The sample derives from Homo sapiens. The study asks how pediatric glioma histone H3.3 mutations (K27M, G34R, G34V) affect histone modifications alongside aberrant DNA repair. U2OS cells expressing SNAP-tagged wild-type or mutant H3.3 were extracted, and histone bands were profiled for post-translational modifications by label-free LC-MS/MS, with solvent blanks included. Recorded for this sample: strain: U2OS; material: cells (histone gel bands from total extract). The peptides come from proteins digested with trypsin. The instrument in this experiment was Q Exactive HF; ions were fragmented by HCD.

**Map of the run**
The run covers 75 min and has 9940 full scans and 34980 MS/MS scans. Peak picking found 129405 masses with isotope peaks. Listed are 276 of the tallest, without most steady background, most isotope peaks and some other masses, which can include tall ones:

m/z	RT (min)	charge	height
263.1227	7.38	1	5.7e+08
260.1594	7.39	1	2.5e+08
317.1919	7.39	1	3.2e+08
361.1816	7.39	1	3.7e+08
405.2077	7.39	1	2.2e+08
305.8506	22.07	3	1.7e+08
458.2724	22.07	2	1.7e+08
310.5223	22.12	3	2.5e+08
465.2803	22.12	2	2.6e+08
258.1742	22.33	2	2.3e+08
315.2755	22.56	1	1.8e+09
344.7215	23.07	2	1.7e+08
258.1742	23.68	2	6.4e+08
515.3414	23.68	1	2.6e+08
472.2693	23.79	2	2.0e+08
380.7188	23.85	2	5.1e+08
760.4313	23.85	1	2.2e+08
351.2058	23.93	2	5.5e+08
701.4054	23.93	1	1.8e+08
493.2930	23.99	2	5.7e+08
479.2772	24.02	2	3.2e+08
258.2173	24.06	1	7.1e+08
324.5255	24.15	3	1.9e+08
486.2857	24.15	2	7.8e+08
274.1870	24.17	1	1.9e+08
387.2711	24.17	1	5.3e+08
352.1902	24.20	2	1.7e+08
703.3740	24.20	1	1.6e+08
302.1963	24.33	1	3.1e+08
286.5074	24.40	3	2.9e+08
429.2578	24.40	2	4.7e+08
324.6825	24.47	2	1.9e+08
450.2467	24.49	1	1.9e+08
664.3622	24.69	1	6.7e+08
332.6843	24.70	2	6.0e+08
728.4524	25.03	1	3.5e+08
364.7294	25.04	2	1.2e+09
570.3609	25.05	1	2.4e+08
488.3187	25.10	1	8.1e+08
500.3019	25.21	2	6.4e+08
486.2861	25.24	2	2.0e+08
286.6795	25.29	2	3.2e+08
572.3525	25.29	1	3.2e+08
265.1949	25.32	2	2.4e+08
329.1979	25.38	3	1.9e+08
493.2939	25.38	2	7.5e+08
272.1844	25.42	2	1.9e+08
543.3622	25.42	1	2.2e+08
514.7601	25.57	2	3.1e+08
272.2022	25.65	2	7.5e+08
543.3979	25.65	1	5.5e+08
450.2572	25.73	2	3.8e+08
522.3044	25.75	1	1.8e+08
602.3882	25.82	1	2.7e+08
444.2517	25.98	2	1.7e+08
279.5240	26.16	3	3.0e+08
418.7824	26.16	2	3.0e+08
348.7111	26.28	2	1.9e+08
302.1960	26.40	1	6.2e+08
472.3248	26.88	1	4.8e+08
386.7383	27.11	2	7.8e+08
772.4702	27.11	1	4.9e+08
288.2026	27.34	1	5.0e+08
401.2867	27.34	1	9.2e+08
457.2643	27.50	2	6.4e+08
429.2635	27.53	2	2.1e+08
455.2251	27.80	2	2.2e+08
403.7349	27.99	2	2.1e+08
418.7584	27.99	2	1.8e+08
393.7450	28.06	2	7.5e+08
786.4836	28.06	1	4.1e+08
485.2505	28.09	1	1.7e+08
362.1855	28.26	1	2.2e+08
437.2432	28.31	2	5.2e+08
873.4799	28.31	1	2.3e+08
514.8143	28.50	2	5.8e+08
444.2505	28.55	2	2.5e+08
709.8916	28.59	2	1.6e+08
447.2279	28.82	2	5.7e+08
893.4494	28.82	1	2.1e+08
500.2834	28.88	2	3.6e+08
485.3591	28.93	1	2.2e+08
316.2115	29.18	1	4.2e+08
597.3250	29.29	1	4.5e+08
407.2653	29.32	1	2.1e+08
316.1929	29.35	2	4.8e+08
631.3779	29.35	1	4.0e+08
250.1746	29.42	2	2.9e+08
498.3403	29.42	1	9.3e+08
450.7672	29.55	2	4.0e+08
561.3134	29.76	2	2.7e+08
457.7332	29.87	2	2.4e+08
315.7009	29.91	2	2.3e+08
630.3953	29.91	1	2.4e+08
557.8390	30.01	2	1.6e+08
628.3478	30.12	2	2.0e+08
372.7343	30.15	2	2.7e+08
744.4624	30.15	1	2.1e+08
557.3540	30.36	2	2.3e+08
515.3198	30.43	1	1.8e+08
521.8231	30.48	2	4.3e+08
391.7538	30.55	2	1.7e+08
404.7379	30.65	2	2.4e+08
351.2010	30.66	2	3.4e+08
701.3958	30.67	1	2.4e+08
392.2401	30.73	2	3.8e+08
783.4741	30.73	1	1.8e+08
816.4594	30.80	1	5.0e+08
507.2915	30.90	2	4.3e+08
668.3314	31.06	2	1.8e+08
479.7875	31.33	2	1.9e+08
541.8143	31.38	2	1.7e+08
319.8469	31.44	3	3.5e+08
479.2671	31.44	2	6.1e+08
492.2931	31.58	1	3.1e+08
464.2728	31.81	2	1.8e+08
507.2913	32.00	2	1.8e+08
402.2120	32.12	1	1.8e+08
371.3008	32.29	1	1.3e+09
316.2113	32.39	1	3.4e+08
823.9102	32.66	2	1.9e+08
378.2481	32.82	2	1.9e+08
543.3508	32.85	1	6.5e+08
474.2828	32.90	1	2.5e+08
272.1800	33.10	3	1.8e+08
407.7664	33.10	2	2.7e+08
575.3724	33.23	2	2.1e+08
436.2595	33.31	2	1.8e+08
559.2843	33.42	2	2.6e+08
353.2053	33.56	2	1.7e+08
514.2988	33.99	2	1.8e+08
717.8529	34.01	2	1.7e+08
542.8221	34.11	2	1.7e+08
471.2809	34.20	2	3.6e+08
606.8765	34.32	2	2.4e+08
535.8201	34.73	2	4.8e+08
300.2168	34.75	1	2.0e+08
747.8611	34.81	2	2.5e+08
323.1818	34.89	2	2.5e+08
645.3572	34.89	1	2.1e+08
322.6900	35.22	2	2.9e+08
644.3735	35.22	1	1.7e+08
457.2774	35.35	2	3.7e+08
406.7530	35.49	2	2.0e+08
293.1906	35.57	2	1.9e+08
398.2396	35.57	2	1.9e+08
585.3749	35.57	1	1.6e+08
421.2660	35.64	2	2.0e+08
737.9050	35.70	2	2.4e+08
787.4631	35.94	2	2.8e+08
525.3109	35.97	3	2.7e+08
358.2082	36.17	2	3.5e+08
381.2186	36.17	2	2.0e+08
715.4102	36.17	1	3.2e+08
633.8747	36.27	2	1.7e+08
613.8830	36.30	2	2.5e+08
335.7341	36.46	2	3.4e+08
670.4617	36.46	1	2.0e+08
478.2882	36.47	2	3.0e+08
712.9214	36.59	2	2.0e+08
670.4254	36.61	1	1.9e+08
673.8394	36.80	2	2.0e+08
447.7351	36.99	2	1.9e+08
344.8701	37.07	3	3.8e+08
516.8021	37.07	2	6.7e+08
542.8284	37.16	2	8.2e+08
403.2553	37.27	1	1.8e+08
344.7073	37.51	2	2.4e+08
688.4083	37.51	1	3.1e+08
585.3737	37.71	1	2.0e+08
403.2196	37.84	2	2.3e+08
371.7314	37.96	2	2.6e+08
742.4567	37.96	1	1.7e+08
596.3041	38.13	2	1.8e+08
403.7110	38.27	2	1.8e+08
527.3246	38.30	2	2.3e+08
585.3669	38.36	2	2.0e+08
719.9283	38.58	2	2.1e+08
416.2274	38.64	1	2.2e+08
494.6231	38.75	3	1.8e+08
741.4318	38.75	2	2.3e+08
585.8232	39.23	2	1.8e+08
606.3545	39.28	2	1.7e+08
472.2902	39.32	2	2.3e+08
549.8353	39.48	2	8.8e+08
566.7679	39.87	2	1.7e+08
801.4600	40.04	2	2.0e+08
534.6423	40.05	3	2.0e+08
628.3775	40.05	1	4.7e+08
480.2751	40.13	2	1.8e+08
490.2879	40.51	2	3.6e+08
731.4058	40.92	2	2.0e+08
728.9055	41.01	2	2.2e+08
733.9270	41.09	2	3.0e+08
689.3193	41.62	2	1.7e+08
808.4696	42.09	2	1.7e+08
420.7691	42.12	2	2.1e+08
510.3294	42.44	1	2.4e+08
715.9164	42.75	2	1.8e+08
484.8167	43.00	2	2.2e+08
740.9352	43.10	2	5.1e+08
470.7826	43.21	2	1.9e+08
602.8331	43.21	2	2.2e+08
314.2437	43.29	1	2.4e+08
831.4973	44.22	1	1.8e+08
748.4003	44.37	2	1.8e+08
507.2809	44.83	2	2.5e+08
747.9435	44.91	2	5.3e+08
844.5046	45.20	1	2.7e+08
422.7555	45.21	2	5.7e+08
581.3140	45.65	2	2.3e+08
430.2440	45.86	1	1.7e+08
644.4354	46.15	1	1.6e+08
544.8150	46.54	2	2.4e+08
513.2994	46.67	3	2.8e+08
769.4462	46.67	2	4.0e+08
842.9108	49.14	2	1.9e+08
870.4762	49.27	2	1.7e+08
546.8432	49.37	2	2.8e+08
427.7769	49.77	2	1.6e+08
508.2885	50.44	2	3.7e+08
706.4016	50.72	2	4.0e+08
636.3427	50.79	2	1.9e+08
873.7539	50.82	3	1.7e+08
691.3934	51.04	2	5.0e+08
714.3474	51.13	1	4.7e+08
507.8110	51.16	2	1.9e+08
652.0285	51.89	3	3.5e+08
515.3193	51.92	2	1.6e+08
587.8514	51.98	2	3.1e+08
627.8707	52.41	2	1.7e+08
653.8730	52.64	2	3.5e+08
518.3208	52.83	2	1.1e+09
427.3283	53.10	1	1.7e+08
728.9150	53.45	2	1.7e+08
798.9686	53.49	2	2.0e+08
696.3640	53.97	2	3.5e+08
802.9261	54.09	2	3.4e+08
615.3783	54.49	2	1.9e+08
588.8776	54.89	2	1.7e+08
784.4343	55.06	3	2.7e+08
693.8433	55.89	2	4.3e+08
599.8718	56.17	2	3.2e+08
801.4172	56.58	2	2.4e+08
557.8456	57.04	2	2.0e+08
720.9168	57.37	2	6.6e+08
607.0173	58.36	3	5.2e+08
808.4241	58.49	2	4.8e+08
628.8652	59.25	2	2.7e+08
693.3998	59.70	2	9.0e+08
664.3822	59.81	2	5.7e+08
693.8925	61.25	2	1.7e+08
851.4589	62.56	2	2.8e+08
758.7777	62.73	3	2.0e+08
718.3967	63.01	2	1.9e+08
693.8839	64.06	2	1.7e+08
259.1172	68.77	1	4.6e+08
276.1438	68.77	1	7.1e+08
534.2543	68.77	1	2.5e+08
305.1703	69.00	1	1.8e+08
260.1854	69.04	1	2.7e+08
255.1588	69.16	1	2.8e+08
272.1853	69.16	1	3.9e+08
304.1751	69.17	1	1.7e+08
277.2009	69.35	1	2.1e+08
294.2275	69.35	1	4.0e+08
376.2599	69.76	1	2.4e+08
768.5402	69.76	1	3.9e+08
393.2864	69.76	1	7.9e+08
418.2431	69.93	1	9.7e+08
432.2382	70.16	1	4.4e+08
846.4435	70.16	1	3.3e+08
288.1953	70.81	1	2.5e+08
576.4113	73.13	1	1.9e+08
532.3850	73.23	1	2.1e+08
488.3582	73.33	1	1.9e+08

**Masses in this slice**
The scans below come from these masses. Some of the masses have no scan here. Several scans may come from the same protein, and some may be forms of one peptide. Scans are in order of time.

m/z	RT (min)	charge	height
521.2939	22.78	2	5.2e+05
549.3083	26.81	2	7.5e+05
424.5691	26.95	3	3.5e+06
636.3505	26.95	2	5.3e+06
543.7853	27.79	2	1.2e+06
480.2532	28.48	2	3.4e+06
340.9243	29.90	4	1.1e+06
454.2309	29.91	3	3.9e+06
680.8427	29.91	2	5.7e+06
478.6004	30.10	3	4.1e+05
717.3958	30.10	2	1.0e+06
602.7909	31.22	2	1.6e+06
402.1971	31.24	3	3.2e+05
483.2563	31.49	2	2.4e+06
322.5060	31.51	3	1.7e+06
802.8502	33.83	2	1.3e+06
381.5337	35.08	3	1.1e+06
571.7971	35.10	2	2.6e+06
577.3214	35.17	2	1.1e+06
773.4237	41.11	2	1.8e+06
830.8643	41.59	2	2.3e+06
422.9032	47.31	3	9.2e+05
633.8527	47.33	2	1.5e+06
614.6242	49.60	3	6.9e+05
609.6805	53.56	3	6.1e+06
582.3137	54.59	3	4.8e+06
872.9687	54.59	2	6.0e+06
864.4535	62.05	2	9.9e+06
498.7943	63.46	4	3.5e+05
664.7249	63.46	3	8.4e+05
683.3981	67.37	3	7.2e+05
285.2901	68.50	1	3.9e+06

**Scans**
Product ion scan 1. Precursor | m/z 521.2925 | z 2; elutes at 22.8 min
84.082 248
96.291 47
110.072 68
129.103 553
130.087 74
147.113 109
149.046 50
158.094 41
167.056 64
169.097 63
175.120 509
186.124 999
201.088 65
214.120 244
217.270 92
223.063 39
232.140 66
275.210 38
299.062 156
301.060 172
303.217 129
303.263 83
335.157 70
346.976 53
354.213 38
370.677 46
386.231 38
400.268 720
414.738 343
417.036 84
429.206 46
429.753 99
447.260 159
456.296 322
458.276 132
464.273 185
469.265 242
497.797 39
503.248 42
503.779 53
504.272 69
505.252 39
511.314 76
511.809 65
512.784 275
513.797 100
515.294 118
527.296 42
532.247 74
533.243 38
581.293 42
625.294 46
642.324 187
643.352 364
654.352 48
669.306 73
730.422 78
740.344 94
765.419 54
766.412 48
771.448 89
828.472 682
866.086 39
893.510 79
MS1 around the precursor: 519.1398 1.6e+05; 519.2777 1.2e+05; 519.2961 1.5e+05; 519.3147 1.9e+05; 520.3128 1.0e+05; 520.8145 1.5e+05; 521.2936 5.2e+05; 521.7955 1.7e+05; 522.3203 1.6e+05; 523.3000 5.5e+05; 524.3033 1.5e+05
Shortlist:
#1 NVGKQDPKR (firm, 99%)
Protein: 26S proteasome non-ATPase regulatory subunit 14 (PSMD14, O00487)
Fragment annotation:
ion	m/z
y1	175.120
y2	303.217
y3	400.268
y4	515.294
y5	643.352
y6	771.448
y6^2	386.231
y7	828.472
y7^2	414.738
y8^2	464.273
b2	214.120
b5	527.296
b6	642.324
y1-NH3	158.094
b6-NH3	625.294
a2	186.124
precursor-NH3^2	512.784
immonium K-NH3	84.082

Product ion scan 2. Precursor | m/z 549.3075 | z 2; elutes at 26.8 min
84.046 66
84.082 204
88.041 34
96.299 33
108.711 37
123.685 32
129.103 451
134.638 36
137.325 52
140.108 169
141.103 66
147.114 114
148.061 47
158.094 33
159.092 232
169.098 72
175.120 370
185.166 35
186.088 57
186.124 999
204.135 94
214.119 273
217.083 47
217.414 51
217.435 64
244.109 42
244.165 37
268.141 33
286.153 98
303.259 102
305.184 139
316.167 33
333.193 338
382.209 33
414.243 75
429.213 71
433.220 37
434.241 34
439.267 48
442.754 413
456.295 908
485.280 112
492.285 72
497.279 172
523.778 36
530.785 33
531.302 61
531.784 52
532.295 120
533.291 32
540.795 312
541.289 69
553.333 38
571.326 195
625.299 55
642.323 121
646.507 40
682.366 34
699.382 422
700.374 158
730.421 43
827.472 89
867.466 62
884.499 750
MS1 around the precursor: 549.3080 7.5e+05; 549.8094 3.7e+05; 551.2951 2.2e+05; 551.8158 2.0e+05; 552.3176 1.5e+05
Against scan 1, this peptide measures about 56.03 Da heavier. Shared peaks include scan 1's b2, b6 and y1. Shifted by that mass, divided by the ion's charge: that scan's y3 to 456.295, y4 to 571.326, y5 to 699.382, y6 to 827.472, y6^2 to 414.243.
Shortlist:
#1 NVGKQDPK[Propionyl]R (good, 85%)
Protein: 26S proteasome non-ATPase regulatory subunit 14 (PSMD14, O00487)
Fragment annotation:
ion	m/z
y1	175.120
y3	456.295
y4	571.326
y5	699.382
y6	827.472
y6^2	414.243
y7	884.499
y7^2	442.754
y8^2	492.285
b2	214.119
b6	642.323
y1-NH3	158.094
y3-NH3	439.267
y7-NH3	867.466
y7-NH3^2	434.241
b4-NH3	382.209
b6-NH3	625.299
a2	186.124
precursor-NH3^2	540.795
int(GKQD)	429.213
immonium Q-NH3	84.046
immonium K-NH3	84.082
immonium D	88.041

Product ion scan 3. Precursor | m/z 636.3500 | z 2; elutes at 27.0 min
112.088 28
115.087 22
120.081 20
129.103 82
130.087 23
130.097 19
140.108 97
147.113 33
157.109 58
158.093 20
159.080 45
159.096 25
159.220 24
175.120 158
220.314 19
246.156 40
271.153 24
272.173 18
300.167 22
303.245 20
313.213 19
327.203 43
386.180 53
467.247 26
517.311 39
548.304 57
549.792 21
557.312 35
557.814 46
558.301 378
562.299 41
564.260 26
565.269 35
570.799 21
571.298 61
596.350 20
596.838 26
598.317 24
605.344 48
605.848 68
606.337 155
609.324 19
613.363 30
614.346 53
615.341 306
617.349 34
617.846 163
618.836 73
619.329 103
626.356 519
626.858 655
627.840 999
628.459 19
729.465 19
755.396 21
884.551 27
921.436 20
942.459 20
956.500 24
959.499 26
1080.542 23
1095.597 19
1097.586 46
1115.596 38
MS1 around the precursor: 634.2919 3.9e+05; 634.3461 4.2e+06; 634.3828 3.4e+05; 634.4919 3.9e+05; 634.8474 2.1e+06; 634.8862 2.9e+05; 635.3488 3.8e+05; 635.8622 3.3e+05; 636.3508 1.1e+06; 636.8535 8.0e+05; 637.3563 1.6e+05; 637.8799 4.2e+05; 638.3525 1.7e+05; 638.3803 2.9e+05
Shortlist:
#1 RRQGQELSAAR (firm, 99%)
Protein: UBX domain-containing protein 1 (UBXN1, Q04323)
Fragment annotation:
ion	m/z
y1	175.120
y2	246.156
y5	517.311
y9	959.499
y10	1115.596
y10^2	558.301
b2	313.213
b5	626.356
b6	755.396
b10	1097.586
y1-H2O	157.109
y1-NH3	158.093
y3-NH3	300.167
y9-NH3	942.459
y10-NH3^2	549.792
b5-NH3	609.324
precursor-NH3^2	627.840
immonium R-NH3	112.088

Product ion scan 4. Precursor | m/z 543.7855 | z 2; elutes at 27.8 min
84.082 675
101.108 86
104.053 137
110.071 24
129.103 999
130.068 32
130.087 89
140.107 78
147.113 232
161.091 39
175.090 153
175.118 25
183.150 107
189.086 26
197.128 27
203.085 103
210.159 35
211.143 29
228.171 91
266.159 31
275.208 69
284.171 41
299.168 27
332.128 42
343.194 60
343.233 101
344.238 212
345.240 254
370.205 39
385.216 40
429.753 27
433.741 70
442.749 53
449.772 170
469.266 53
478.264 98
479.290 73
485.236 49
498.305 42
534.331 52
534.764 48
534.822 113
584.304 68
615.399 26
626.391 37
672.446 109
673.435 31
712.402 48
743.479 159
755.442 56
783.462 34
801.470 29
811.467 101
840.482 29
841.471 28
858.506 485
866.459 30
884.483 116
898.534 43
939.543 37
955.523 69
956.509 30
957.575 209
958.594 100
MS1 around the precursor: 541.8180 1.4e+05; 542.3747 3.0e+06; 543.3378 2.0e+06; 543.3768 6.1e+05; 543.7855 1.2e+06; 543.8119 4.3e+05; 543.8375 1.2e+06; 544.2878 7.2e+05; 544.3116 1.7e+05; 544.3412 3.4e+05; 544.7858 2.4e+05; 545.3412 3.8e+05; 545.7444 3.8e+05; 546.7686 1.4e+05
Shortlist:
#1 MAEEKLTHK (firm, 99%)
Protein: Stathmin (STMN1, P16949)
Fragment annotation:
ion	m/z
y1	147.113
y2	284.171
y3	385.216
y4	498.305
y5	626.391
y6	755.442
y7	884.483
y7^2	442.749
y8	955.523
y8^2	478.264
b2	203.085
b3	332.128
y1-H2O	129.103
y1-NH3	130.087
y7-H2O^2	433.741
a2	175.090
int(KLT)	343.233
immonium K-NH3	84.082
immonium K	101.108
immonium M	104.053
immonium H	110.071

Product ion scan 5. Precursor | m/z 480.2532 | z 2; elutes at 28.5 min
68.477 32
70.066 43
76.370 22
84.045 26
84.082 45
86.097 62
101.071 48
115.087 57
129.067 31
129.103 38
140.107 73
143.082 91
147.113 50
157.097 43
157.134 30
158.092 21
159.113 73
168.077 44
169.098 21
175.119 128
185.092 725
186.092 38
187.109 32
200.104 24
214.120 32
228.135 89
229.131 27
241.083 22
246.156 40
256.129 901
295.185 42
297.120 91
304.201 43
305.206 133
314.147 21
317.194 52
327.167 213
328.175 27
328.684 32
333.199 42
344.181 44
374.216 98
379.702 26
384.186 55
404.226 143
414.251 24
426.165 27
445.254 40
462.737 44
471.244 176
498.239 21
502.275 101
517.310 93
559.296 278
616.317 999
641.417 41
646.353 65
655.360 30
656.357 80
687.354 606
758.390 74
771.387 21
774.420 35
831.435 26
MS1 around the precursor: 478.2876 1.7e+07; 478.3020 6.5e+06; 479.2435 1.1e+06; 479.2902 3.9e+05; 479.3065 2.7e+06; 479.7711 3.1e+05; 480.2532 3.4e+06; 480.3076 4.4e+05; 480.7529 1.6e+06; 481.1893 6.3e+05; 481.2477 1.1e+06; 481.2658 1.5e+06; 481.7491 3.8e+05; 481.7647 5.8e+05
Relative to scan 3, this peptide measures about 312.19 Da lighter. Recurring here: scan 3's y1, y2 and y5.
Shortlist:
#1 QGQELSAAR (good, 90%)
Protein: UBX domain-containing protein 1 (UBXN1, Q04323)
Fragment annotation:
ion	m/z
y1	175.119
y2	246.156
y3	317.194
y4	404.226
y5	517.310
y6	646.353
y8	831.435
b3	314.147
y2-NH3	229.131
b2-H2O	168.077
b3-NH3	297.120
b4-NH3	426.165
a1	101.071
a2	158.092
precursor-H2O^2	471.244
immonium E-H2O	84.045
immonium L/I	86.097

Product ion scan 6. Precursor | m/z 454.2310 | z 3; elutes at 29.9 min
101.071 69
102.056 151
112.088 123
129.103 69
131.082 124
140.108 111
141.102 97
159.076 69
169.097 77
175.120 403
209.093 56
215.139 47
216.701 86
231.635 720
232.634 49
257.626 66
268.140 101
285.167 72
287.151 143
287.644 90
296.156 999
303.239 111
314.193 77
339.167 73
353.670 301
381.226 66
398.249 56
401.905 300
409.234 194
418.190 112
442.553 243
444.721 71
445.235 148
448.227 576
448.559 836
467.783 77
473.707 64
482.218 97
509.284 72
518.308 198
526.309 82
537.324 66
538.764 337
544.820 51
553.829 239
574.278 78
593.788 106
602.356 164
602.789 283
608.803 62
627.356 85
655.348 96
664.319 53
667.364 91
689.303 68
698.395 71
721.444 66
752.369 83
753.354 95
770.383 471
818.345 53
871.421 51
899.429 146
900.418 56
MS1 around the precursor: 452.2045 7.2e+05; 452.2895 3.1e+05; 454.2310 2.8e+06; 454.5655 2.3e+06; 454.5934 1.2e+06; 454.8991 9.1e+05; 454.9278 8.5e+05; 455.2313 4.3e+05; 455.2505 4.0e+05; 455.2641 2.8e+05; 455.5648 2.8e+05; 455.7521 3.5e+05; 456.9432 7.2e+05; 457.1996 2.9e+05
Shortlist:
#1 QRLQEDEMRR (firm, 99%)
Protein: UBX domain-containing protein 1 (UBXN1, Q04323)
Fragment annotation:
ion	m/z
y1	175.120
y3^2	231.635
y4^2	296.156
y5^2	353.670
y6^2	418.190
y7^2	482.218
y8^2	538.764
b2	285.167
b3	398.249
b4	526.309
b5	655.348
b6	770.383
b7	899.429
b9^2	593.788
y2-NH3	314.193
y3-NH3	445.235
y4-NH3	574.278
y4-H2O^2	287.151
y4-NH3^2	287.644
y5-NH3	689.303
y6-NH3	818.345
y7-NH3^2	473.707
b2-NH3	268.140
b3-NH3	381.226
b4-NH3	509.284
b6-H2O	752.369
b6-NH3	753.354
a1	101.071
a5	627.356
precursor-H2O^3	448.227
precursor-NH3^3	448.559
immonium E	102.056
immonium R-NH3	112.088

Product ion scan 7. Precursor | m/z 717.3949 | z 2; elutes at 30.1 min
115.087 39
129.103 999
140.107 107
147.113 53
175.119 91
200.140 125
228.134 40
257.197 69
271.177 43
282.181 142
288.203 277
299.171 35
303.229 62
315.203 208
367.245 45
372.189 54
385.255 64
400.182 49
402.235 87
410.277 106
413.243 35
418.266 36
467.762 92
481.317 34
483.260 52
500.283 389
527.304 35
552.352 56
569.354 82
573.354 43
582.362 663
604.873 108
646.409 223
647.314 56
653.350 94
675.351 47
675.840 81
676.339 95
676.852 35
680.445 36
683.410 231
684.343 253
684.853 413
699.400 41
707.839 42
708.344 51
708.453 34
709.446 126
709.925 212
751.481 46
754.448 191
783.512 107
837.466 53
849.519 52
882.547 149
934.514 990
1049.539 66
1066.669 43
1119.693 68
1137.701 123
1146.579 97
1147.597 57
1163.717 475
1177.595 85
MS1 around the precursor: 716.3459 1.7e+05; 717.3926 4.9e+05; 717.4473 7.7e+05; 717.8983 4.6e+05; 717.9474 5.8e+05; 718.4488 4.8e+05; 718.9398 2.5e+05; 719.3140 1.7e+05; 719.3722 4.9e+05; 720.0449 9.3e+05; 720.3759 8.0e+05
Shortlist:
#1 KKQDPPVTHDLR (firm, 99%)
Protein: DnaJ homolog subfamily B member 1 (DNAJB1, P25685)
Fragment annotation:
ion	m/z
y1	175.119
y2	288.203
y7	837.466
y8	934.514
y8^2	467.762
y9	1049.539
y10	1177.595
y11^2	653.350
b2	257.197
b3	385.255
b4	500.283
b10	1146.579
y2-NH3	271.177
b3-H2O	367.245
b4-NH3	483.260
int(KQD)	372.189
int(PPVTHD)	647.314

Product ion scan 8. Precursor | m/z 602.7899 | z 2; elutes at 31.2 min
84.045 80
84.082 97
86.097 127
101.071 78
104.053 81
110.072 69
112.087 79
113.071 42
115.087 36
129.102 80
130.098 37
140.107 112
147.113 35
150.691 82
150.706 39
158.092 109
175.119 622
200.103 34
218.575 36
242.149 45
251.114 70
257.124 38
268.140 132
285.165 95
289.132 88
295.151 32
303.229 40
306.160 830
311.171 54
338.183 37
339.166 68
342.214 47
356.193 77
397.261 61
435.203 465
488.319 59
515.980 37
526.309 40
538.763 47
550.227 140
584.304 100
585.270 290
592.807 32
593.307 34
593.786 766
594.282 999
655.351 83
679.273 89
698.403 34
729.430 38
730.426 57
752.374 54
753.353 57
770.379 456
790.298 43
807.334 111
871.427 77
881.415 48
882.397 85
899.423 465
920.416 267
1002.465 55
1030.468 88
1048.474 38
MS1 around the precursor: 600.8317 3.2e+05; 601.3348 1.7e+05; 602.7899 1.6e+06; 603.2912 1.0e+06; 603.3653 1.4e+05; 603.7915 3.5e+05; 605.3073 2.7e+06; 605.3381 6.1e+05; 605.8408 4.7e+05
Relative to scan 6, this peptide measures about 156.11 Da lighter. Recurring here: scan 6's b2, b4, b5, b6, b7 and y1.
Shortlist:
#1 QRLQEDEMR (firm, 99%)
Protein: UBX domain-containing protein 1 (UBXN1, Q04323)
Fragment annotation:
ion	m/z
y1	175.119
y2	306.160
y3	435.203
y4	550.227
y5	679.273
y6	807.334
y7	920.416
y8^2	538.763
b2	285.165
b4	526.309
b5	655.351
b6	770.379
b7	899.423
b8	1030.468
y1-NH3	158.092
y2-NH3	289.132
y6-NH3	790.298
b2-NH3	268.140
b6-H2O	752.374
b6-NH3	753.353
b7-H2O	881.415
b7-NH3	882.397
a1	101.071
a7	871.427
a8	1002.465
precursor-H2O^2	593.786
precursor-NH3^2	594.282
int(LQ)	242.149
immonium E-H2O	84.045
immonium L/I	86.097
immonium M	104.053
immonium R-NH3	112.087

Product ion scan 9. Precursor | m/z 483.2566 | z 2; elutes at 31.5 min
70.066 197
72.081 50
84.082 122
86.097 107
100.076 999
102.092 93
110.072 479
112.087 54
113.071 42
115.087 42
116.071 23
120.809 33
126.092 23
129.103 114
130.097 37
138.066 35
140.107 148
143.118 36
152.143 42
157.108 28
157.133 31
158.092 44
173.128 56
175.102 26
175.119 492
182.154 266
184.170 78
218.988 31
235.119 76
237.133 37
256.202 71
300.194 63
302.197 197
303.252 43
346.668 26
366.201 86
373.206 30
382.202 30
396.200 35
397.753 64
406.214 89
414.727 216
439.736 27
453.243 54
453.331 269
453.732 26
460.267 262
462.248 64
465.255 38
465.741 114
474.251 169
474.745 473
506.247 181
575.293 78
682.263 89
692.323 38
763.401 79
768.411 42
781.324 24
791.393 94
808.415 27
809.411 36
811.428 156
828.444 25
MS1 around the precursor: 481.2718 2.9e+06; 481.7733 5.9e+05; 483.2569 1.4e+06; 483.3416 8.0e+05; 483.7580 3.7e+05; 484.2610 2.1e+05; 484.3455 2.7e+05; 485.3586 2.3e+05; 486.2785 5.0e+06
Shortlist:
#1 HPRDWVR (firm, 99%)
Protein: Oxygen-dependent coproporphyrinogen-III oxidase, mitochondrial (CPOX, P36551)
Fragment annotation:
ion	m/z
y1	175.119
y3	460.267
y4	575.293
y5^2	366.201
y6	828.444
y6^2	414.727
b2	235.119
b4	506.247
b5	692.323
b5^2	346.668
b6	791.393
b6^2	396.200
y1-H2O	157.108
y1-NH3	158.092
y6-NH3	811.428
y6-NH3^2	406.214
b3-H2O	373.206
a6	763.401
precursor-H2O^2	474.251
precursor-NH3^2	474.745
immonium P	70.066
immonium V	72.081
immonium H	110.072
immonium R-NH3	112.087

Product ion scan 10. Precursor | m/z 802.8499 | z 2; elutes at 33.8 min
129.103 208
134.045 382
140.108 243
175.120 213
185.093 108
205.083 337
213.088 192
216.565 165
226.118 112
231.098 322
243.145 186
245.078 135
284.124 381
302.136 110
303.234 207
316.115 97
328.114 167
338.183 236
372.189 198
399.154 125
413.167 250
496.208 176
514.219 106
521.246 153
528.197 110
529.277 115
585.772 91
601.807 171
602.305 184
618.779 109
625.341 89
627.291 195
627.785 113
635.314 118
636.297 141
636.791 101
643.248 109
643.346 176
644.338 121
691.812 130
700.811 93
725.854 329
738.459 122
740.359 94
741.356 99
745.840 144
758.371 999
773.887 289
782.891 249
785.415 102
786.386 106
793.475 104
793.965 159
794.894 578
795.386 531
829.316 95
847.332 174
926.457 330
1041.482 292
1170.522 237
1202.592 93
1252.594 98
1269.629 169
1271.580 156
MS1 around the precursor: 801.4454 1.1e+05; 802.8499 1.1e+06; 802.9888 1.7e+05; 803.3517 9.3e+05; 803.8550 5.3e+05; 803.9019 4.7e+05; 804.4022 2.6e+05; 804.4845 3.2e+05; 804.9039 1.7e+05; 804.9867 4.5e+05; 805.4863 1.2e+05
Shortlist:
#1 NKESK[Propionyl]DPADETEAD (good, 90%)
Protein: Stathmin (STMN1, P16949)
Fragment annotation:
ion	m/z
y1	134.045
y2	205.083
y8	847.332
y13^2	745.840
b2	243.145
b3	372.189
b5	643.346
b6	758.371
b8	926.457
b9	1041.482
b9^2	521.246
b10	1170.522
b10^2	585.772
b11	1271.580
b11^2	636.297
b12^2	700.811
y3-H2O	316.115
y8-H2O	829.316
b2-NH3	226.118
b5-H2O	625.341
b6-H2O	740.359
b6-NH3	741.356
b11-H2O^2	627.291
b11-NH3^2	627.785
b12-H2O^2	691.812
int(DP-CO)	185.093
int(DP)	213.088
int(ET)	231.098
int(DE)	245.078
int(DPA)	284.124
int(TEA)	302.136
int(DPAD)	399.154
int(PADE)	413.167
int(PADET)	514.219

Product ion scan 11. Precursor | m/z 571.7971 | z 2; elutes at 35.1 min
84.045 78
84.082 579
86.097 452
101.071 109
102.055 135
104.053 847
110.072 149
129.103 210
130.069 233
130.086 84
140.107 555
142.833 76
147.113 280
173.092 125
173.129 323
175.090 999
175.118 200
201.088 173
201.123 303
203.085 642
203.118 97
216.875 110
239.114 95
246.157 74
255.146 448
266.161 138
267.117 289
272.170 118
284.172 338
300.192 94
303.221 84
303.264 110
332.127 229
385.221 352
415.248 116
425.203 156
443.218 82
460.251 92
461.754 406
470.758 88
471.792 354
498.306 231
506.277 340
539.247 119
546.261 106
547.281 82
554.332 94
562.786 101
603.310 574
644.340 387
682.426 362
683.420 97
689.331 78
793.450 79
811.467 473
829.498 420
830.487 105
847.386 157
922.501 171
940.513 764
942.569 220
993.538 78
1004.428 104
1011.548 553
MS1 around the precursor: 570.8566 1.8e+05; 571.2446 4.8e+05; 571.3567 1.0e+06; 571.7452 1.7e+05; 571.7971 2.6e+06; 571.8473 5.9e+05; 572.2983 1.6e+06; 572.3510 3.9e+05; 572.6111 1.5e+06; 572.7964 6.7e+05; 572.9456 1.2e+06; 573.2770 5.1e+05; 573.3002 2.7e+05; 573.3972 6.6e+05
Relative to scan 4, the neutral mass is about 56.02 Da heavier. Shared peaks include that scan's b2, b3, y1, y2, y3 and y4. Moved by the same mass, divided by the ion's charge: that scan's y5 to 682.426, y6 to 811.467, y7 to 940.513, y7^2 to 470.758, y8 to 1011.548.
Shortlist:
#1 MAEEK[Propionyl]LTHK (good, 90%)
Protein: Stathmin (STMN1, P16949)
Fragment annotation:
ion	m/z
y1	147.113
y2	284.172
y3	385.221
y4	498.306
y5	682.426
y6	811.467
y7	940.513
y7^2	470.758
y8	1011.548
y8^2	506.277
b2	203.085
b3	332.127
y1-H2O	129.103
y1-NH3	130.086
y2-H2O	266.161
y6-H2O	793.450
y7-H2O	922.501
y7-H2O^2	461.754
y8-H2O	993.538
a2	175.090
int(AE-CO)	173.092
int(AE)	201.088
int(TH)	239.114
immonium E-H2O	84.045
immonium K-NH3	84.082
immonium L/I	86.097
immonium E	102.055
immonium M	104.053
immonium H	110.072

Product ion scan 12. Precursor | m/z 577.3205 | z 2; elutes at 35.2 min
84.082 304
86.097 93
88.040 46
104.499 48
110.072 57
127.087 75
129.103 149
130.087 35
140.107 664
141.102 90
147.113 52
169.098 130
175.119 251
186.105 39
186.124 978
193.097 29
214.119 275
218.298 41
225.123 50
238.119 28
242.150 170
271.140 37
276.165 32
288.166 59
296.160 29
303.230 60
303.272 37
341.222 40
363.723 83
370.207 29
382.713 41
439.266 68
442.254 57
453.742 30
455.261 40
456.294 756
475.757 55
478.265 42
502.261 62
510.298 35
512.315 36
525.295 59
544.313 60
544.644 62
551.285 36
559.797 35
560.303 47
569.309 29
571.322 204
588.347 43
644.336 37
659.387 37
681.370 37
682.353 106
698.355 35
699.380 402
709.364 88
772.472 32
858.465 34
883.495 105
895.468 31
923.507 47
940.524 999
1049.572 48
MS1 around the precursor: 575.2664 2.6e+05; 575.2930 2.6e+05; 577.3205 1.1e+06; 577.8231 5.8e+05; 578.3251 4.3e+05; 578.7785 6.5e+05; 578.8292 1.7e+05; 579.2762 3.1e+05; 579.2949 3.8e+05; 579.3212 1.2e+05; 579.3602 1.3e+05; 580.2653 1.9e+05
Compared with scan 2, the neutral mass is about 56.03 Da heavier. Shared peaks include that scan's b2, y1, y3, y4 and y5. Moved by the same mass, divided by the ion's charge: scan 2's b6 to 698.355, y6 to 883.495, y6^2 to 442.254, y7 to 940.524.
Shortlist:
#1 NVGK[Propionyl]QDPK[Propionyl]R (good, 90%)
Protein: 26S proteasome non-ATPase regulatory subunit 14 (PSMD14, O00487)
Fragment annotation:
ion	m/z
y1	175.119
y3	456.294
y4	571.322
y5	699.380
y6	883.495
y6^2	442.254
y7	940.524
b2	214.119
b3	271.140
b4	455.261
b6	698.355
y3-NH3	439.266
y5-H2O	681.370
y5-NH3	682.353
a2	186.124
int(GK[Propionyl])	242.150
int(VGK[Propionyl])	341.222
int(GK[Propionyl]Q)	370.207
immonium D	88.040

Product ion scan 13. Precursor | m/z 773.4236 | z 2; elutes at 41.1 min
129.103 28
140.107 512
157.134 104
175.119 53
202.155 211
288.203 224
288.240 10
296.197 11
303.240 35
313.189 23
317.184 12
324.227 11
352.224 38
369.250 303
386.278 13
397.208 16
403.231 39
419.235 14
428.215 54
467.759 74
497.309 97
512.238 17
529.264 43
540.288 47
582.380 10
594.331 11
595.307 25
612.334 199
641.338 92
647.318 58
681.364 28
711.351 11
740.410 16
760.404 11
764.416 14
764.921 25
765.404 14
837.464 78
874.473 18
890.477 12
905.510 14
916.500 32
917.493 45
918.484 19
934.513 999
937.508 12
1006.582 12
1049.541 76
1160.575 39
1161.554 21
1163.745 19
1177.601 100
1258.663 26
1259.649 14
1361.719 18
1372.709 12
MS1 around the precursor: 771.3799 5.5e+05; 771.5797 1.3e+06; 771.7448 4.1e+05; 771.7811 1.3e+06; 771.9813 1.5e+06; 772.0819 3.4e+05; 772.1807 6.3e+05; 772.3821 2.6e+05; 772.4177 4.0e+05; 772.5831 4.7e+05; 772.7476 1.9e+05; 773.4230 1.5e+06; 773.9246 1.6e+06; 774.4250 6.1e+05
Relative to scan 7, this peptide measures about 112.06 Da heavier. Shared peaks include that scan's y1, y2, y7, y8, y8^2, y9 and y10. Moved by the same mass: scan 7's b2 to 369.250, b3 to 497.309, b4 to 612.334.
Shortlist:
#1 K[Propionyl]K[Propionyl]QDPPVTHDLR (fair, 65%)
#2 [Propionyl]-KK[Propionyl]QDPPVTHDLR (speculative, 25%)
Protein: DnaJ homolog subfamily B member 1 (DNAJB1, P25685)
Fragment annotation, assuming the first:
ion	m/z
y1	175.119
y2	288.203
y3	403.231
y4	540.288
y5	641.338
y6	740.410
y7	837.464
y7^2	419.235
y8	934.513
y8^2	467.759
y9	1049.541
y10	1177.601
y11	1361.719
y11^2	681.364
b2	369.250
b3	497.309
b4	612.334
b7	905.510
y8-H2O	916.500
y8-NH3	917.493
y10-NH3	1160.575
b2-NH3	352.224
b4-H2O	594.331
b4-NH3	595.307
a1	157.134
precursor-H2O^2	764.416
int(K[Propionyl]Q)	313.189
int(K[Propionyl]QD)	428.215
int(PPVTHD)	647.318
precursor-H2O^2+i	764.921

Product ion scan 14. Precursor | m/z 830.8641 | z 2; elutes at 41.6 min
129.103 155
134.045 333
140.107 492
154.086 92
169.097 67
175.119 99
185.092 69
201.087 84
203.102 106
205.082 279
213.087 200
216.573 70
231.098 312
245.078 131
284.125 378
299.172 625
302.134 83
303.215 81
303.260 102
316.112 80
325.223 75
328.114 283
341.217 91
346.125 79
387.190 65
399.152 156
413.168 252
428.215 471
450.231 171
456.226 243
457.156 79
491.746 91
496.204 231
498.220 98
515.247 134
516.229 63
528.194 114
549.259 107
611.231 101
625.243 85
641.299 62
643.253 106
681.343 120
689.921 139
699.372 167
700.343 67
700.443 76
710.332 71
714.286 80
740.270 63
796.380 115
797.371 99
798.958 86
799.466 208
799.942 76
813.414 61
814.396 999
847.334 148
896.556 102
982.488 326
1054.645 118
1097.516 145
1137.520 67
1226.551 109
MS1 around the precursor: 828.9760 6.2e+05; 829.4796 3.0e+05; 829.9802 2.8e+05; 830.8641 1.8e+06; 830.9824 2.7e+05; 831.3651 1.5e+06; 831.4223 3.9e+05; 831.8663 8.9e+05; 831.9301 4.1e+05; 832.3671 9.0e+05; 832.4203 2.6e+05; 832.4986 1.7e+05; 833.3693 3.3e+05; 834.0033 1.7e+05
Relative to scan 10, this peptide measures about 56.03 Da heavier. Recurring here: scan 10's y1, y2 and y8. Shifted by that mass: scan 10's b2 to 299.172, b3 to 428.215, b5 to 699.372, b6 to 814.396, b8 to 982.488.
Shortlist:
#1 NK[Propionyl]ESK[Propionyl]DPADETEAD (good, 85%)
Protein: Stathmin (STMN1, P16949)
Fragment annotation:
ion	m/z
y1	134.045
y2	205.082
y8	847.334
b2	299.172
b3	428.215
b4	515.247
b5	699.372
b6	814.396
b7^2	456.226
b8	982.488
b8^2	491.746
b9	1097.516
b9^2	549.259
b10	1226.551
y3-H2O	316.112
b4-NH3	498.220
b6-H2O	796.380
b6-NH3	797.371
int(PA)	169.097
int(DP-CO)	185.092
int(EA)	201.087
int(ET-CO)	203.102
int(DP)	213.087
int(ET)	231.098
int(DE)	245.078
int(DPA)	284.125
int(TEA)	302.134
int(DET-H2O)	328.114
int(DET)	346.125
int(SK[Propionyl]D)	387.190
int(DPAD)	399.152
int(PADE)	413.168
int(ESK[Propionyl]D)	516.229

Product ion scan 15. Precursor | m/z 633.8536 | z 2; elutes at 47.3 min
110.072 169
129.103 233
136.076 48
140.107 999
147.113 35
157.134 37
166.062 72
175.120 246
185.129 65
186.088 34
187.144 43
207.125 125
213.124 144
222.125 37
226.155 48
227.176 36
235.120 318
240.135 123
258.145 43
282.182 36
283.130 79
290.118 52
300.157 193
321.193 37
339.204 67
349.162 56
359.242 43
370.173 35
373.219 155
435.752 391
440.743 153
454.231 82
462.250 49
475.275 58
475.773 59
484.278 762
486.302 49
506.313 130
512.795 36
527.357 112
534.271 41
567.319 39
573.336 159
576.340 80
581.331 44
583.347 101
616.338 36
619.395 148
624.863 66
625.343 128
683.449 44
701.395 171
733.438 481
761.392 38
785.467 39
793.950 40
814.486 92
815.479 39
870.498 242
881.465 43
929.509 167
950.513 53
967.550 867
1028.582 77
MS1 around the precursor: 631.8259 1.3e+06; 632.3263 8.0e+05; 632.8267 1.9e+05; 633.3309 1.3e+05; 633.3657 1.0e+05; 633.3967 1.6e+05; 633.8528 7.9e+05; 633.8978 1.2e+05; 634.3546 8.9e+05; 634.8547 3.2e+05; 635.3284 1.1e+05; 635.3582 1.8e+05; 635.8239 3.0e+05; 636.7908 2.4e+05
Shortlist:
#1 DK[Propionyl]PHNIFK[Propionyl]R (good, 90%)
Protein: DnaJ homolog subfamily B member 1 (DNAJB1, P25685)
Fragment annotation:
ion	m/z
y1	175.120
y2	359.242
y3	506.313
y4	619.395
y5	733.438
y6	870.498
y6^2	435.752
y7	967.550
y7^2	484.278
y8^2	576.340
b2	300.157
b4	534.271
b6	761.392
b2-NH3	283.130
precursor-NH3^2	625.343
int(PH-CO)	207.125
int(PH)	235.120
int(K[Propionyl]P)	282.182
int(PHN)	349.162
int(PHNI)	462.250
immonium H	110.072

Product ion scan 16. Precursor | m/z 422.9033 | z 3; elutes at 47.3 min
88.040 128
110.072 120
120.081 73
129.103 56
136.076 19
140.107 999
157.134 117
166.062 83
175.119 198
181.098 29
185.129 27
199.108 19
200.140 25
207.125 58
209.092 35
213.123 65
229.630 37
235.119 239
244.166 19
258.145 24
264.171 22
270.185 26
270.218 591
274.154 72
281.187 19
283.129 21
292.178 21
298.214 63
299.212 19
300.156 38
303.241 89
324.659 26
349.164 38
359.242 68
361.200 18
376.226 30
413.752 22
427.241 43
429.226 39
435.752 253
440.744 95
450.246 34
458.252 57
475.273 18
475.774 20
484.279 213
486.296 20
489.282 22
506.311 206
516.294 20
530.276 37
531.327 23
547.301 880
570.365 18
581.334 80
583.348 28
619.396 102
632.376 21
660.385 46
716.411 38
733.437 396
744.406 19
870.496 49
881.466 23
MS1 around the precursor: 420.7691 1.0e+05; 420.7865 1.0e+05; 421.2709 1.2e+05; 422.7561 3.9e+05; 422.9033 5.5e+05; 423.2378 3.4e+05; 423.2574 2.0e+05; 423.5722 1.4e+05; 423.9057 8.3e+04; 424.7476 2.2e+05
The same neutral mass as scan 15, in a different charge state and at about the same time. The peaks in common include that scan's y1, y2, y3, y4, y5, y6, y6^2 and y7^2.
Shortlist:
#1 DK[Propionyl]PHNIFK[Propionyl]R (good, 90%)
Protein: DnaJ homolog subfamily B member 1 (DNAJB1, P25685)
Fragment annotation:
ion	m/z
y1	175.119
y2	359.242
y3	506.311
y4	619.396
y5	733.437
y6	870.496
y6^2	435.752
y7^2	484.279
b2	300.156
b3^2	199.108
b5^2	324.659
y3-NH3	489.282
y5-NH3	716.411
y6-NH3^2	427.241
b2-NH3	283.129
a1	88.040
int(PHN)	349.164
immonium H	110.072
immonium F	120.081

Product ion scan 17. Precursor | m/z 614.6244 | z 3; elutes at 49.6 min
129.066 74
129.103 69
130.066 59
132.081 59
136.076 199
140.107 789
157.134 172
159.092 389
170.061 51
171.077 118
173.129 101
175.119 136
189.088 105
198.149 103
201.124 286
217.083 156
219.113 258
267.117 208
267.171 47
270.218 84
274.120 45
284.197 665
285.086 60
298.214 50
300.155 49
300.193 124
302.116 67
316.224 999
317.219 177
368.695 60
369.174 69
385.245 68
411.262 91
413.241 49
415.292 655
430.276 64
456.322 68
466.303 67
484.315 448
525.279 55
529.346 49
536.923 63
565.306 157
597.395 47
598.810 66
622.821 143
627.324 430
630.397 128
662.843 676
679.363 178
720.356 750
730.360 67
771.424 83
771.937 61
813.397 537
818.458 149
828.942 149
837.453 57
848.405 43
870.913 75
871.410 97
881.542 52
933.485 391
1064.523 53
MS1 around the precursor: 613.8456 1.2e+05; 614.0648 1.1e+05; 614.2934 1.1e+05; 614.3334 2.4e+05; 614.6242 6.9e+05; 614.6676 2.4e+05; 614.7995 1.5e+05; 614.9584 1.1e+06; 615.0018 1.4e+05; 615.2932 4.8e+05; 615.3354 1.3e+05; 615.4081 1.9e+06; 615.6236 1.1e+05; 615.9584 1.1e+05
Shortlist:
#1 TDWDAGFK[Propionyl]EGRQYGR (good, 90%)
Protein: Nuclear cap-binding protein subunit 2 (NCBP2, P52298)
Fragment annotation:
ion	m/z
y1	175.119
y5	679.363
y6^2	368.695
y8^2	525.279
y9^2	598.810
y10^2	627.324
y11^2	662.843
y12^2	720.356
y13^2	813.397
y14^2	870.913
b2	217.083
y7-NH3	848.405
a2	189.088
immonium Y	136.076
immonium W	159.092
y14^2+i	871.410

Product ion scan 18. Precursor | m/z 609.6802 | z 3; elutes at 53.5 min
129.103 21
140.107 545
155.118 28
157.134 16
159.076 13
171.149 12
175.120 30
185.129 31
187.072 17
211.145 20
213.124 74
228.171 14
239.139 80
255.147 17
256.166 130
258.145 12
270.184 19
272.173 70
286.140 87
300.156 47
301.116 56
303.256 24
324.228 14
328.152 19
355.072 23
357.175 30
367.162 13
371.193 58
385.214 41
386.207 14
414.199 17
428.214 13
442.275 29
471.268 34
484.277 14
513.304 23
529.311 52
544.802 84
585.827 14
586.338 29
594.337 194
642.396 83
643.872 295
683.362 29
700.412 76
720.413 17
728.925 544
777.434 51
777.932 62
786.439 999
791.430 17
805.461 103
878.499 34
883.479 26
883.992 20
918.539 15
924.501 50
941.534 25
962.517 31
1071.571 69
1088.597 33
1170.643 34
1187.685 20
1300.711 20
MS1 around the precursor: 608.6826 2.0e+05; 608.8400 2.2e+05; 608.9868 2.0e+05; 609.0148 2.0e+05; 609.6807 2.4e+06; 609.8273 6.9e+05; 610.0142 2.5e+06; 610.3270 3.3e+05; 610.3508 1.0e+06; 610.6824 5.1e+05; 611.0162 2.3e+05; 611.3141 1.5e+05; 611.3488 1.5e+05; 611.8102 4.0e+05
Shortlist:
#1 AK[Propionyl]DGLVVFGK[Propionyl]NSARPR (good, 90%)
Protein: Secernin-1 (SCRN1, Q12765)
Fragment annotation:
ion	m/z
y1	175.120
y2	272.173
y5	586.338
y8	941.534
y8^2	471.268
y9	1088.597
y9^2	544.802
y10^2	594.337
y11^2	643.872
y12^2	700.412
y13^2	728.925
y14^2	786.439
y15^2	878.499
b2	256.166
b3	371.193
b4	428.214
y2-NH3	255.147
y6-NH3	683.362
y8-NH3	924.501
y9-NH3	1071.571
y10-NH3	1170.643
y10-NH3^2	585.827
y13-NH3^2	720.413
y14-H2O^2	777.434
y14-NH3^2	777.932
b2-NH3	239.139
a2	228.171
int(SA)	159.076
int(GLV)	270.184
int(DGL)	286.140
int(K[Propionyl]D)	300.156
int(K[Propionyl]DG)	357.175
int(K[Propionyl]NS)	386.207

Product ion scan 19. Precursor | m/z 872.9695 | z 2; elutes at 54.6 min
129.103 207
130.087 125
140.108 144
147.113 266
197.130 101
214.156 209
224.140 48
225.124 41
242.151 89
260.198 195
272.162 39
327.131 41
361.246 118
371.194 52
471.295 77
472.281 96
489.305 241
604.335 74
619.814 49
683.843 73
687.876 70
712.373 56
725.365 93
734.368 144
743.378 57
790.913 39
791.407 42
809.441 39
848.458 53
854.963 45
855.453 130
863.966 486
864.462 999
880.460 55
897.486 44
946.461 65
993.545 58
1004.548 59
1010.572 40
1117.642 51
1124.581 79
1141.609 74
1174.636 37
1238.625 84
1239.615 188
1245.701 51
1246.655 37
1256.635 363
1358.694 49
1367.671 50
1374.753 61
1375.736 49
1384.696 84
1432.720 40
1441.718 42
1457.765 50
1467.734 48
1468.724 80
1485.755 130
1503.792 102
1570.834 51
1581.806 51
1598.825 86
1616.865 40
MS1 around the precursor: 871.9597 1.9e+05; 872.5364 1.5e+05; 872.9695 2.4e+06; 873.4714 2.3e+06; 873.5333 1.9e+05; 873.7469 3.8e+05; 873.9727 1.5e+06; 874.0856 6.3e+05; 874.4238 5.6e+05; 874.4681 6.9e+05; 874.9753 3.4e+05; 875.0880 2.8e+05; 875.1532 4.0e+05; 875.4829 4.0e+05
Shortlist:
#1 QLEEQLRIMDQTLK (firm, 99%)
Protein: Isoform 10 of Tropomyosin alpha-1 chain (TPM1, P09493-10) (or a close relative)
Fragment annotation:
ion	m/z
y1	147.113
y2	260.198
y3	361.246
y4	489.305
y5	604.335
y7	848.458
y9	1117.642
y10	1245.701
y11	1374.753
y11^2	687.876
y12	1503.792
y13	1616.865
b2	242.151
b3	371.194
b7	897.486
b8	1010.572
b9	1141.609
b10	1256.635
b11	1384.696
b12	1485.755
b12^2	743.378
b13	1598.825
y1-H2O	129.103
y1-NH3	130.087
y4-H2O	471.295
y4-NH3	472.281
b2-H2O	224.140
b2-NH3	225.124
b7-NH3	880.460
b8-NH3	993.545
b9-NH3	1124.581
b10-H2O	1238.625
b10-NH3	1239.615
b10-H2O^2	619.814
b11-NH3	1367.671
b11-H2O^2	683.843
b12-H2O	1467.734
b12-NH3	1468.724
b12-H2O^2	734.368
b13-NH3	1581.806
b13-H2O^2	790.913
b13-NH3^2	791.407
a2	214.156
a13	1570.834
precursor-H2O^2	863.966
precursor-NH3^2	864.462

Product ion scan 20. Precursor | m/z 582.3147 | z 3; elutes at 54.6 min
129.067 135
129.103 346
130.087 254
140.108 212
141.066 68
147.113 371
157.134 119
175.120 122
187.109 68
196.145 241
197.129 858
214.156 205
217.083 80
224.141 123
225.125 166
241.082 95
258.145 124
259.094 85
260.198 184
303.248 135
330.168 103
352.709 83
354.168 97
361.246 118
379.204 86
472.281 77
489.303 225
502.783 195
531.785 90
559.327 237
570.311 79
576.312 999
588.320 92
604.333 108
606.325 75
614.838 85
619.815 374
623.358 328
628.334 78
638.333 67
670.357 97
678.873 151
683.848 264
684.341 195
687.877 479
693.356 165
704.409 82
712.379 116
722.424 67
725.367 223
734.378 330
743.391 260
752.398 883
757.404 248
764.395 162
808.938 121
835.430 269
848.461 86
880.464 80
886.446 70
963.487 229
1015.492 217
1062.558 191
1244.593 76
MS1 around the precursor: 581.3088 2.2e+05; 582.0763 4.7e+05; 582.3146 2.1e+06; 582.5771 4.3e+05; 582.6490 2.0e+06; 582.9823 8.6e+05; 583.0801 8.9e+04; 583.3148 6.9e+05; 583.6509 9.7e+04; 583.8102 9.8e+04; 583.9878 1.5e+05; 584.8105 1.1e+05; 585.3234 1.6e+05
Same neutral mass as scan 19, at another charge and at about the same time. Shared peaks include that scan's y1, y2, y3, y4, y5, y7 and y11^2.
Shortlist:
#1 QLEEQLRIMDQTLK (firm, 99%)
Protein: Isoform 10 of Tropomyosin alpha-1 chain (TPM1, P09493-10) (or a close relative)
Fragment annotation:
ion	m/z
y1	147.113
y2	260.198
y3	361.246
y4	489.303
y5	604.333
y7	848.461
y8^2	502.783
y9^2	559.327
y10^2	623.358
y11^2	687.877
y12^2	752.398
y13^2	808.938
y1-H2O	129.103
y1-NH3	130.087
y4-NH3	472.281
y10-NH3^2	614.838
y11-H2O^2	678.873
y12-H2O^2	743.391
b2-H2O	224.141
b2-NH3	225.125
b3-NH3	354.168
b7-NH3	880.464
b10-H2O^2	619.815
b11-H2O^2	683.848
b11-NH3^2	684.341
a2	214.156
precursor-H2O^3	576.312
int(EE-H2O)	241.082
int(EE)	259.094

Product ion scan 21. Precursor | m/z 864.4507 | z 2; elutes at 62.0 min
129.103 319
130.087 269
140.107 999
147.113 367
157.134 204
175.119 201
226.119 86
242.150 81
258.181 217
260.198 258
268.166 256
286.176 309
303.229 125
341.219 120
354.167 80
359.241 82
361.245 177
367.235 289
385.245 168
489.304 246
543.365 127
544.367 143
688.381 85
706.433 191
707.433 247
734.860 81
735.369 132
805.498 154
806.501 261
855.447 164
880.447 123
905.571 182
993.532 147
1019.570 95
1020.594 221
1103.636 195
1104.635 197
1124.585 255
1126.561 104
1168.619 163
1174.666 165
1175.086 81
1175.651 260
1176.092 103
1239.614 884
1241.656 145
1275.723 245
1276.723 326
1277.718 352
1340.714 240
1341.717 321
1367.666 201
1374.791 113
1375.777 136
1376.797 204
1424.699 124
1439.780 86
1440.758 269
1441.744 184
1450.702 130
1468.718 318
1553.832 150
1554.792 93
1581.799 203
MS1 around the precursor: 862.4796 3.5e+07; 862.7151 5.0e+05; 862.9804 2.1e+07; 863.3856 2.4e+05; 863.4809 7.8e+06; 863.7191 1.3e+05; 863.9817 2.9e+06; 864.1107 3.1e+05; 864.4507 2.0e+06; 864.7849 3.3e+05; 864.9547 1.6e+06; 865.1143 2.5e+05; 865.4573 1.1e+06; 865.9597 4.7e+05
Compared with scan 20, the neutral mass is about 17.04 Da lighter. Shared peaks include scan 20's y1, y2, y3 and y4.
Shortlist:
#1 [Gln->pyro-Glu]-QLEEQLRIMDQTLK (firm, 98%)
Protein: Isoform 10 of Tropomyosin alpha-1 chain (TPM1, P09493-10) (or a close relative)
Fragment annotation:
ion	m/z
y1	147.113
y2	260.198
y3	361.245
y4	489.304
y6	735.369
b3	354.167
b7	880.447
b8	993.532
b9	1124.585
b10	1239.614
b11	1367.666
b12	1468.718
b12^2	734.860
b13	1581.799
y1-H2O	129.103
y1-NH3	130.087
b12-H2O	1450.702
precursor-H2O^2	855.447

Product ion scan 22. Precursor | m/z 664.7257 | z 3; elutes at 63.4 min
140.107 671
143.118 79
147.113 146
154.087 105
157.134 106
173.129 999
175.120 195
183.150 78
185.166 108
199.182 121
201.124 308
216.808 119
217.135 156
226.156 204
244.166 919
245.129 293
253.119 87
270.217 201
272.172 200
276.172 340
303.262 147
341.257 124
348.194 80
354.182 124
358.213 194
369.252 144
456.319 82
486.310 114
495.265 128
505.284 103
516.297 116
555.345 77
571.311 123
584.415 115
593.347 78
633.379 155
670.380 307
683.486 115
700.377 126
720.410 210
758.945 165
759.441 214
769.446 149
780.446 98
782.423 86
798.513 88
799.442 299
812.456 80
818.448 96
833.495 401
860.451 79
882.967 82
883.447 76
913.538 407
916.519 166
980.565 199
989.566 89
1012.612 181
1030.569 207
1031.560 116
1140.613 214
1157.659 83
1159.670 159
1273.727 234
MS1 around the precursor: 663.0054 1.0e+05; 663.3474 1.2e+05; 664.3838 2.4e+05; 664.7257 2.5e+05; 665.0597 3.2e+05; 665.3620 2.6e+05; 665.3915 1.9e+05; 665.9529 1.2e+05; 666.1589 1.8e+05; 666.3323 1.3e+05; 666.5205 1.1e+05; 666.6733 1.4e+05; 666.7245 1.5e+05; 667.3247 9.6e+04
Shortlist:
#1 SIFKPFIFVDDVKLVPK (firm, 99%)
Protein: Secernin-1 (SCRN1, Q12765)
Fragment annotation:
ion	m/z
y1	147.113
y2	244.166
y4	456.319
y5	584.415
y6	683.486
y7	798.513
y8	913.538
y9	1012.612
y10	1159.670
y13^2	758.945
b2	201.124
b3	348.194
b6	720.410
b7	833.495
b8	980.565
y2-H2O	226.156
a2	173.129
int(VKL)	341.257
int(PFI)	358.213
int(IFKP)	486.310
int(PFIF)	505.284
y13^2+i	759.441

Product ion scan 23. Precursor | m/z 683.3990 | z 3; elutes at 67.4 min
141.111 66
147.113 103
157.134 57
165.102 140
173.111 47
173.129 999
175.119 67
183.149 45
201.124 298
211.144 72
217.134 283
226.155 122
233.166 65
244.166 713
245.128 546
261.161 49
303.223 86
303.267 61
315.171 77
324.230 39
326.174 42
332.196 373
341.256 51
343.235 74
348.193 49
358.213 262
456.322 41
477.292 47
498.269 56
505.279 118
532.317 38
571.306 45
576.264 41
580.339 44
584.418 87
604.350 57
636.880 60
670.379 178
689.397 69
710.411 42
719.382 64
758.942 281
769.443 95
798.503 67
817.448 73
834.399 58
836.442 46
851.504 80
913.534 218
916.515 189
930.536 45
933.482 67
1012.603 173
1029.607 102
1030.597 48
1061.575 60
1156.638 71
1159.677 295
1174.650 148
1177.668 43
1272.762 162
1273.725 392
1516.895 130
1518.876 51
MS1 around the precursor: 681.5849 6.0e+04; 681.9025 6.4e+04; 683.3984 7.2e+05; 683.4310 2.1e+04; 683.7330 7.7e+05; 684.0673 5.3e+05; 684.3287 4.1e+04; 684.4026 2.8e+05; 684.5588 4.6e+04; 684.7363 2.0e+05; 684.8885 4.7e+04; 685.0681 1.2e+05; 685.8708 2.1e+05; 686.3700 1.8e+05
Against scan 22, the neutral mass is about 56.02 Da heavier. Recurring here: scan 22's y2, y4, y5, y7, y8, y9, y10 and y13^2.
Shortlist:
#1 SIFK[Propionyl]PFIFVDDVKLVPK (good, 90%)
Protein: Secernin-1 (SCRN1, Q12765)
Fragment annotation:
ion	m/z
y1	147.113
y2	244.166
y3	343.235
y4	456.322
y5	584.418
y7	798.503
y8	913.534
y9	1012.603
y10	1159.677
y10^2	580.339
y11	1272.762
y11^2	636.880
y12^2	710.411
y13	1516.895
y13^2	758.942
b2	201.124
b3	348.193
b4	532.317
y2-H2O	226.155
a2	173.129
int(PF-CO)	217.134
int(IF-CO)	233.166
int(PF)	245.128
int(IF)	261.161
int(FK[Propionyl])	332.196
int(VKL)	341.256
int(PFI)	358.213
int(PFIF)	505.279
int(PFIFV)	604.350
int(PFIFVD)	719.382

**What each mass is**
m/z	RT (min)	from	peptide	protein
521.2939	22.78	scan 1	NVGKQDPKR	PSMD14
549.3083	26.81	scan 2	NVGKQDPK[Propionyl]R	PSMD14
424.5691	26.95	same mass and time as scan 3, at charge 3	RRQGQELSAAR	UBXN1
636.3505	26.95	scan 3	RRQGQELSAAR	UBXN1
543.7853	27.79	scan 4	MAEEKLTHK	STMN1
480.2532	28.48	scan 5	QGQELSAAR	UBXN1
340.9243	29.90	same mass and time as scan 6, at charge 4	QRLQEDEMRR	UBXN1
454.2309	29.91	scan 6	QRLQEDEMRR	UBXN1
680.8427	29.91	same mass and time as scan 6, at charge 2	QRLQEDEMRR	UBXN1
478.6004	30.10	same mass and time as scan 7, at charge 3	KKQDPPVTHDLR	DNAJB1
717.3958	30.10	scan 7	KKQDPPVTHDLR	DNAJB1
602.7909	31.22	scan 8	QRLQEDEMR	UBXN1
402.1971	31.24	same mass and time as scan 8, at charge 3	QRLQEDEMR	UBXN1
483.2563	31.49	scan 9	HPRDWVR	CPOX
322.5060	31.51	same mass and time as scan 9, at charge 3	HPRDWVR	CPOX
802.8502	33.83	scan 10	NKESK[Propionyl]DPADETEAD	STMN1
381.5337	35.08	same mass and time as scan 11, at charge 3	MAEEK[Propionyl]LTHK	STMN1
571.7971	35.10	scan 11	MAEEK[Propionyl]LTHK	STMN1
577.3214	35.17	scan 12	NVGK[Propionyl]QDPK[Propionyl]R	PSMD14
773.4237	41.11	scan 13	K[Propionyl]K[Propionyl]QDPPVTHDLR (site uncertain)	DNAJB1
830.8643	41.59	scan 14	NK[Propionyl]ESK[Propionyl]DPADETEAD	STMN1
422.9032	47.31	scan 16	DK[Propionyl]PHNIFK[Propionyl]R	DNAJB1
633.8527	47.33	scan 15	DK[Propionyl]PHNIFK[Propionyl]R	DNAJB1
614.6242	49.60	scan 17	TDWDAGFK[Propionyl]EGRQYGR	NCBP2
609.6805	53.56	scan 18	AK[Propionyl]DGLVVFGK[Propionyl]NSARPR	SCRN1
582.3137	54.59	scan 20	QLEEQLRIMDQTLK	TPM1 (or a close relative)
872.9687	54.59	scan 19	QLEEQLRIMDQTLK	TPM1 (or a close relative)
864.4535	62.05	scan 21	[Gln->pyro-Glu]-QLEEQLRIMDQTLK	TPM1 (or a close relative)
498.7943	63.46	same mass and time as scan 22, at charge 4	SIFKPFIFVDDVKLVPK	SCRN1
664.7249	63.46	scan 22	SIFKPFIFVDDVKLVPK	SCRN1
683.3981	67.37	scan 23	SIFK[Propionyl]PFIFVDDVKLVPK	SCRN1
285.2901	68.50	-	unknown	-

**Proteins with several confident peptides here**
- Scans 3, 5, 6 and 8: 4 peptides of UBX domain-containing protein 1 (UBXN1, Q04323). These scans cover residues 125-145 of its 297 residues.
- Scans 4, 10, 11 and 14: 2 peptides of Stathmin (STMN1, P16949). These scans cover residues 96-104 and 136-149 of its 149 residues.
- Scans 7, 13, 15 and 16: 2 peptides of DnaJ homolog subfamily B member 1 (DNAJB1, P25685). These scans cover residues 158-169 and 241-249 of its 340 residues.
- Scans 18, 22 and 23: 2 peptides of Secernin-1 (SCRN1, Q12765). These scans cover residues 17-32 and 303-319 of its 414 residues.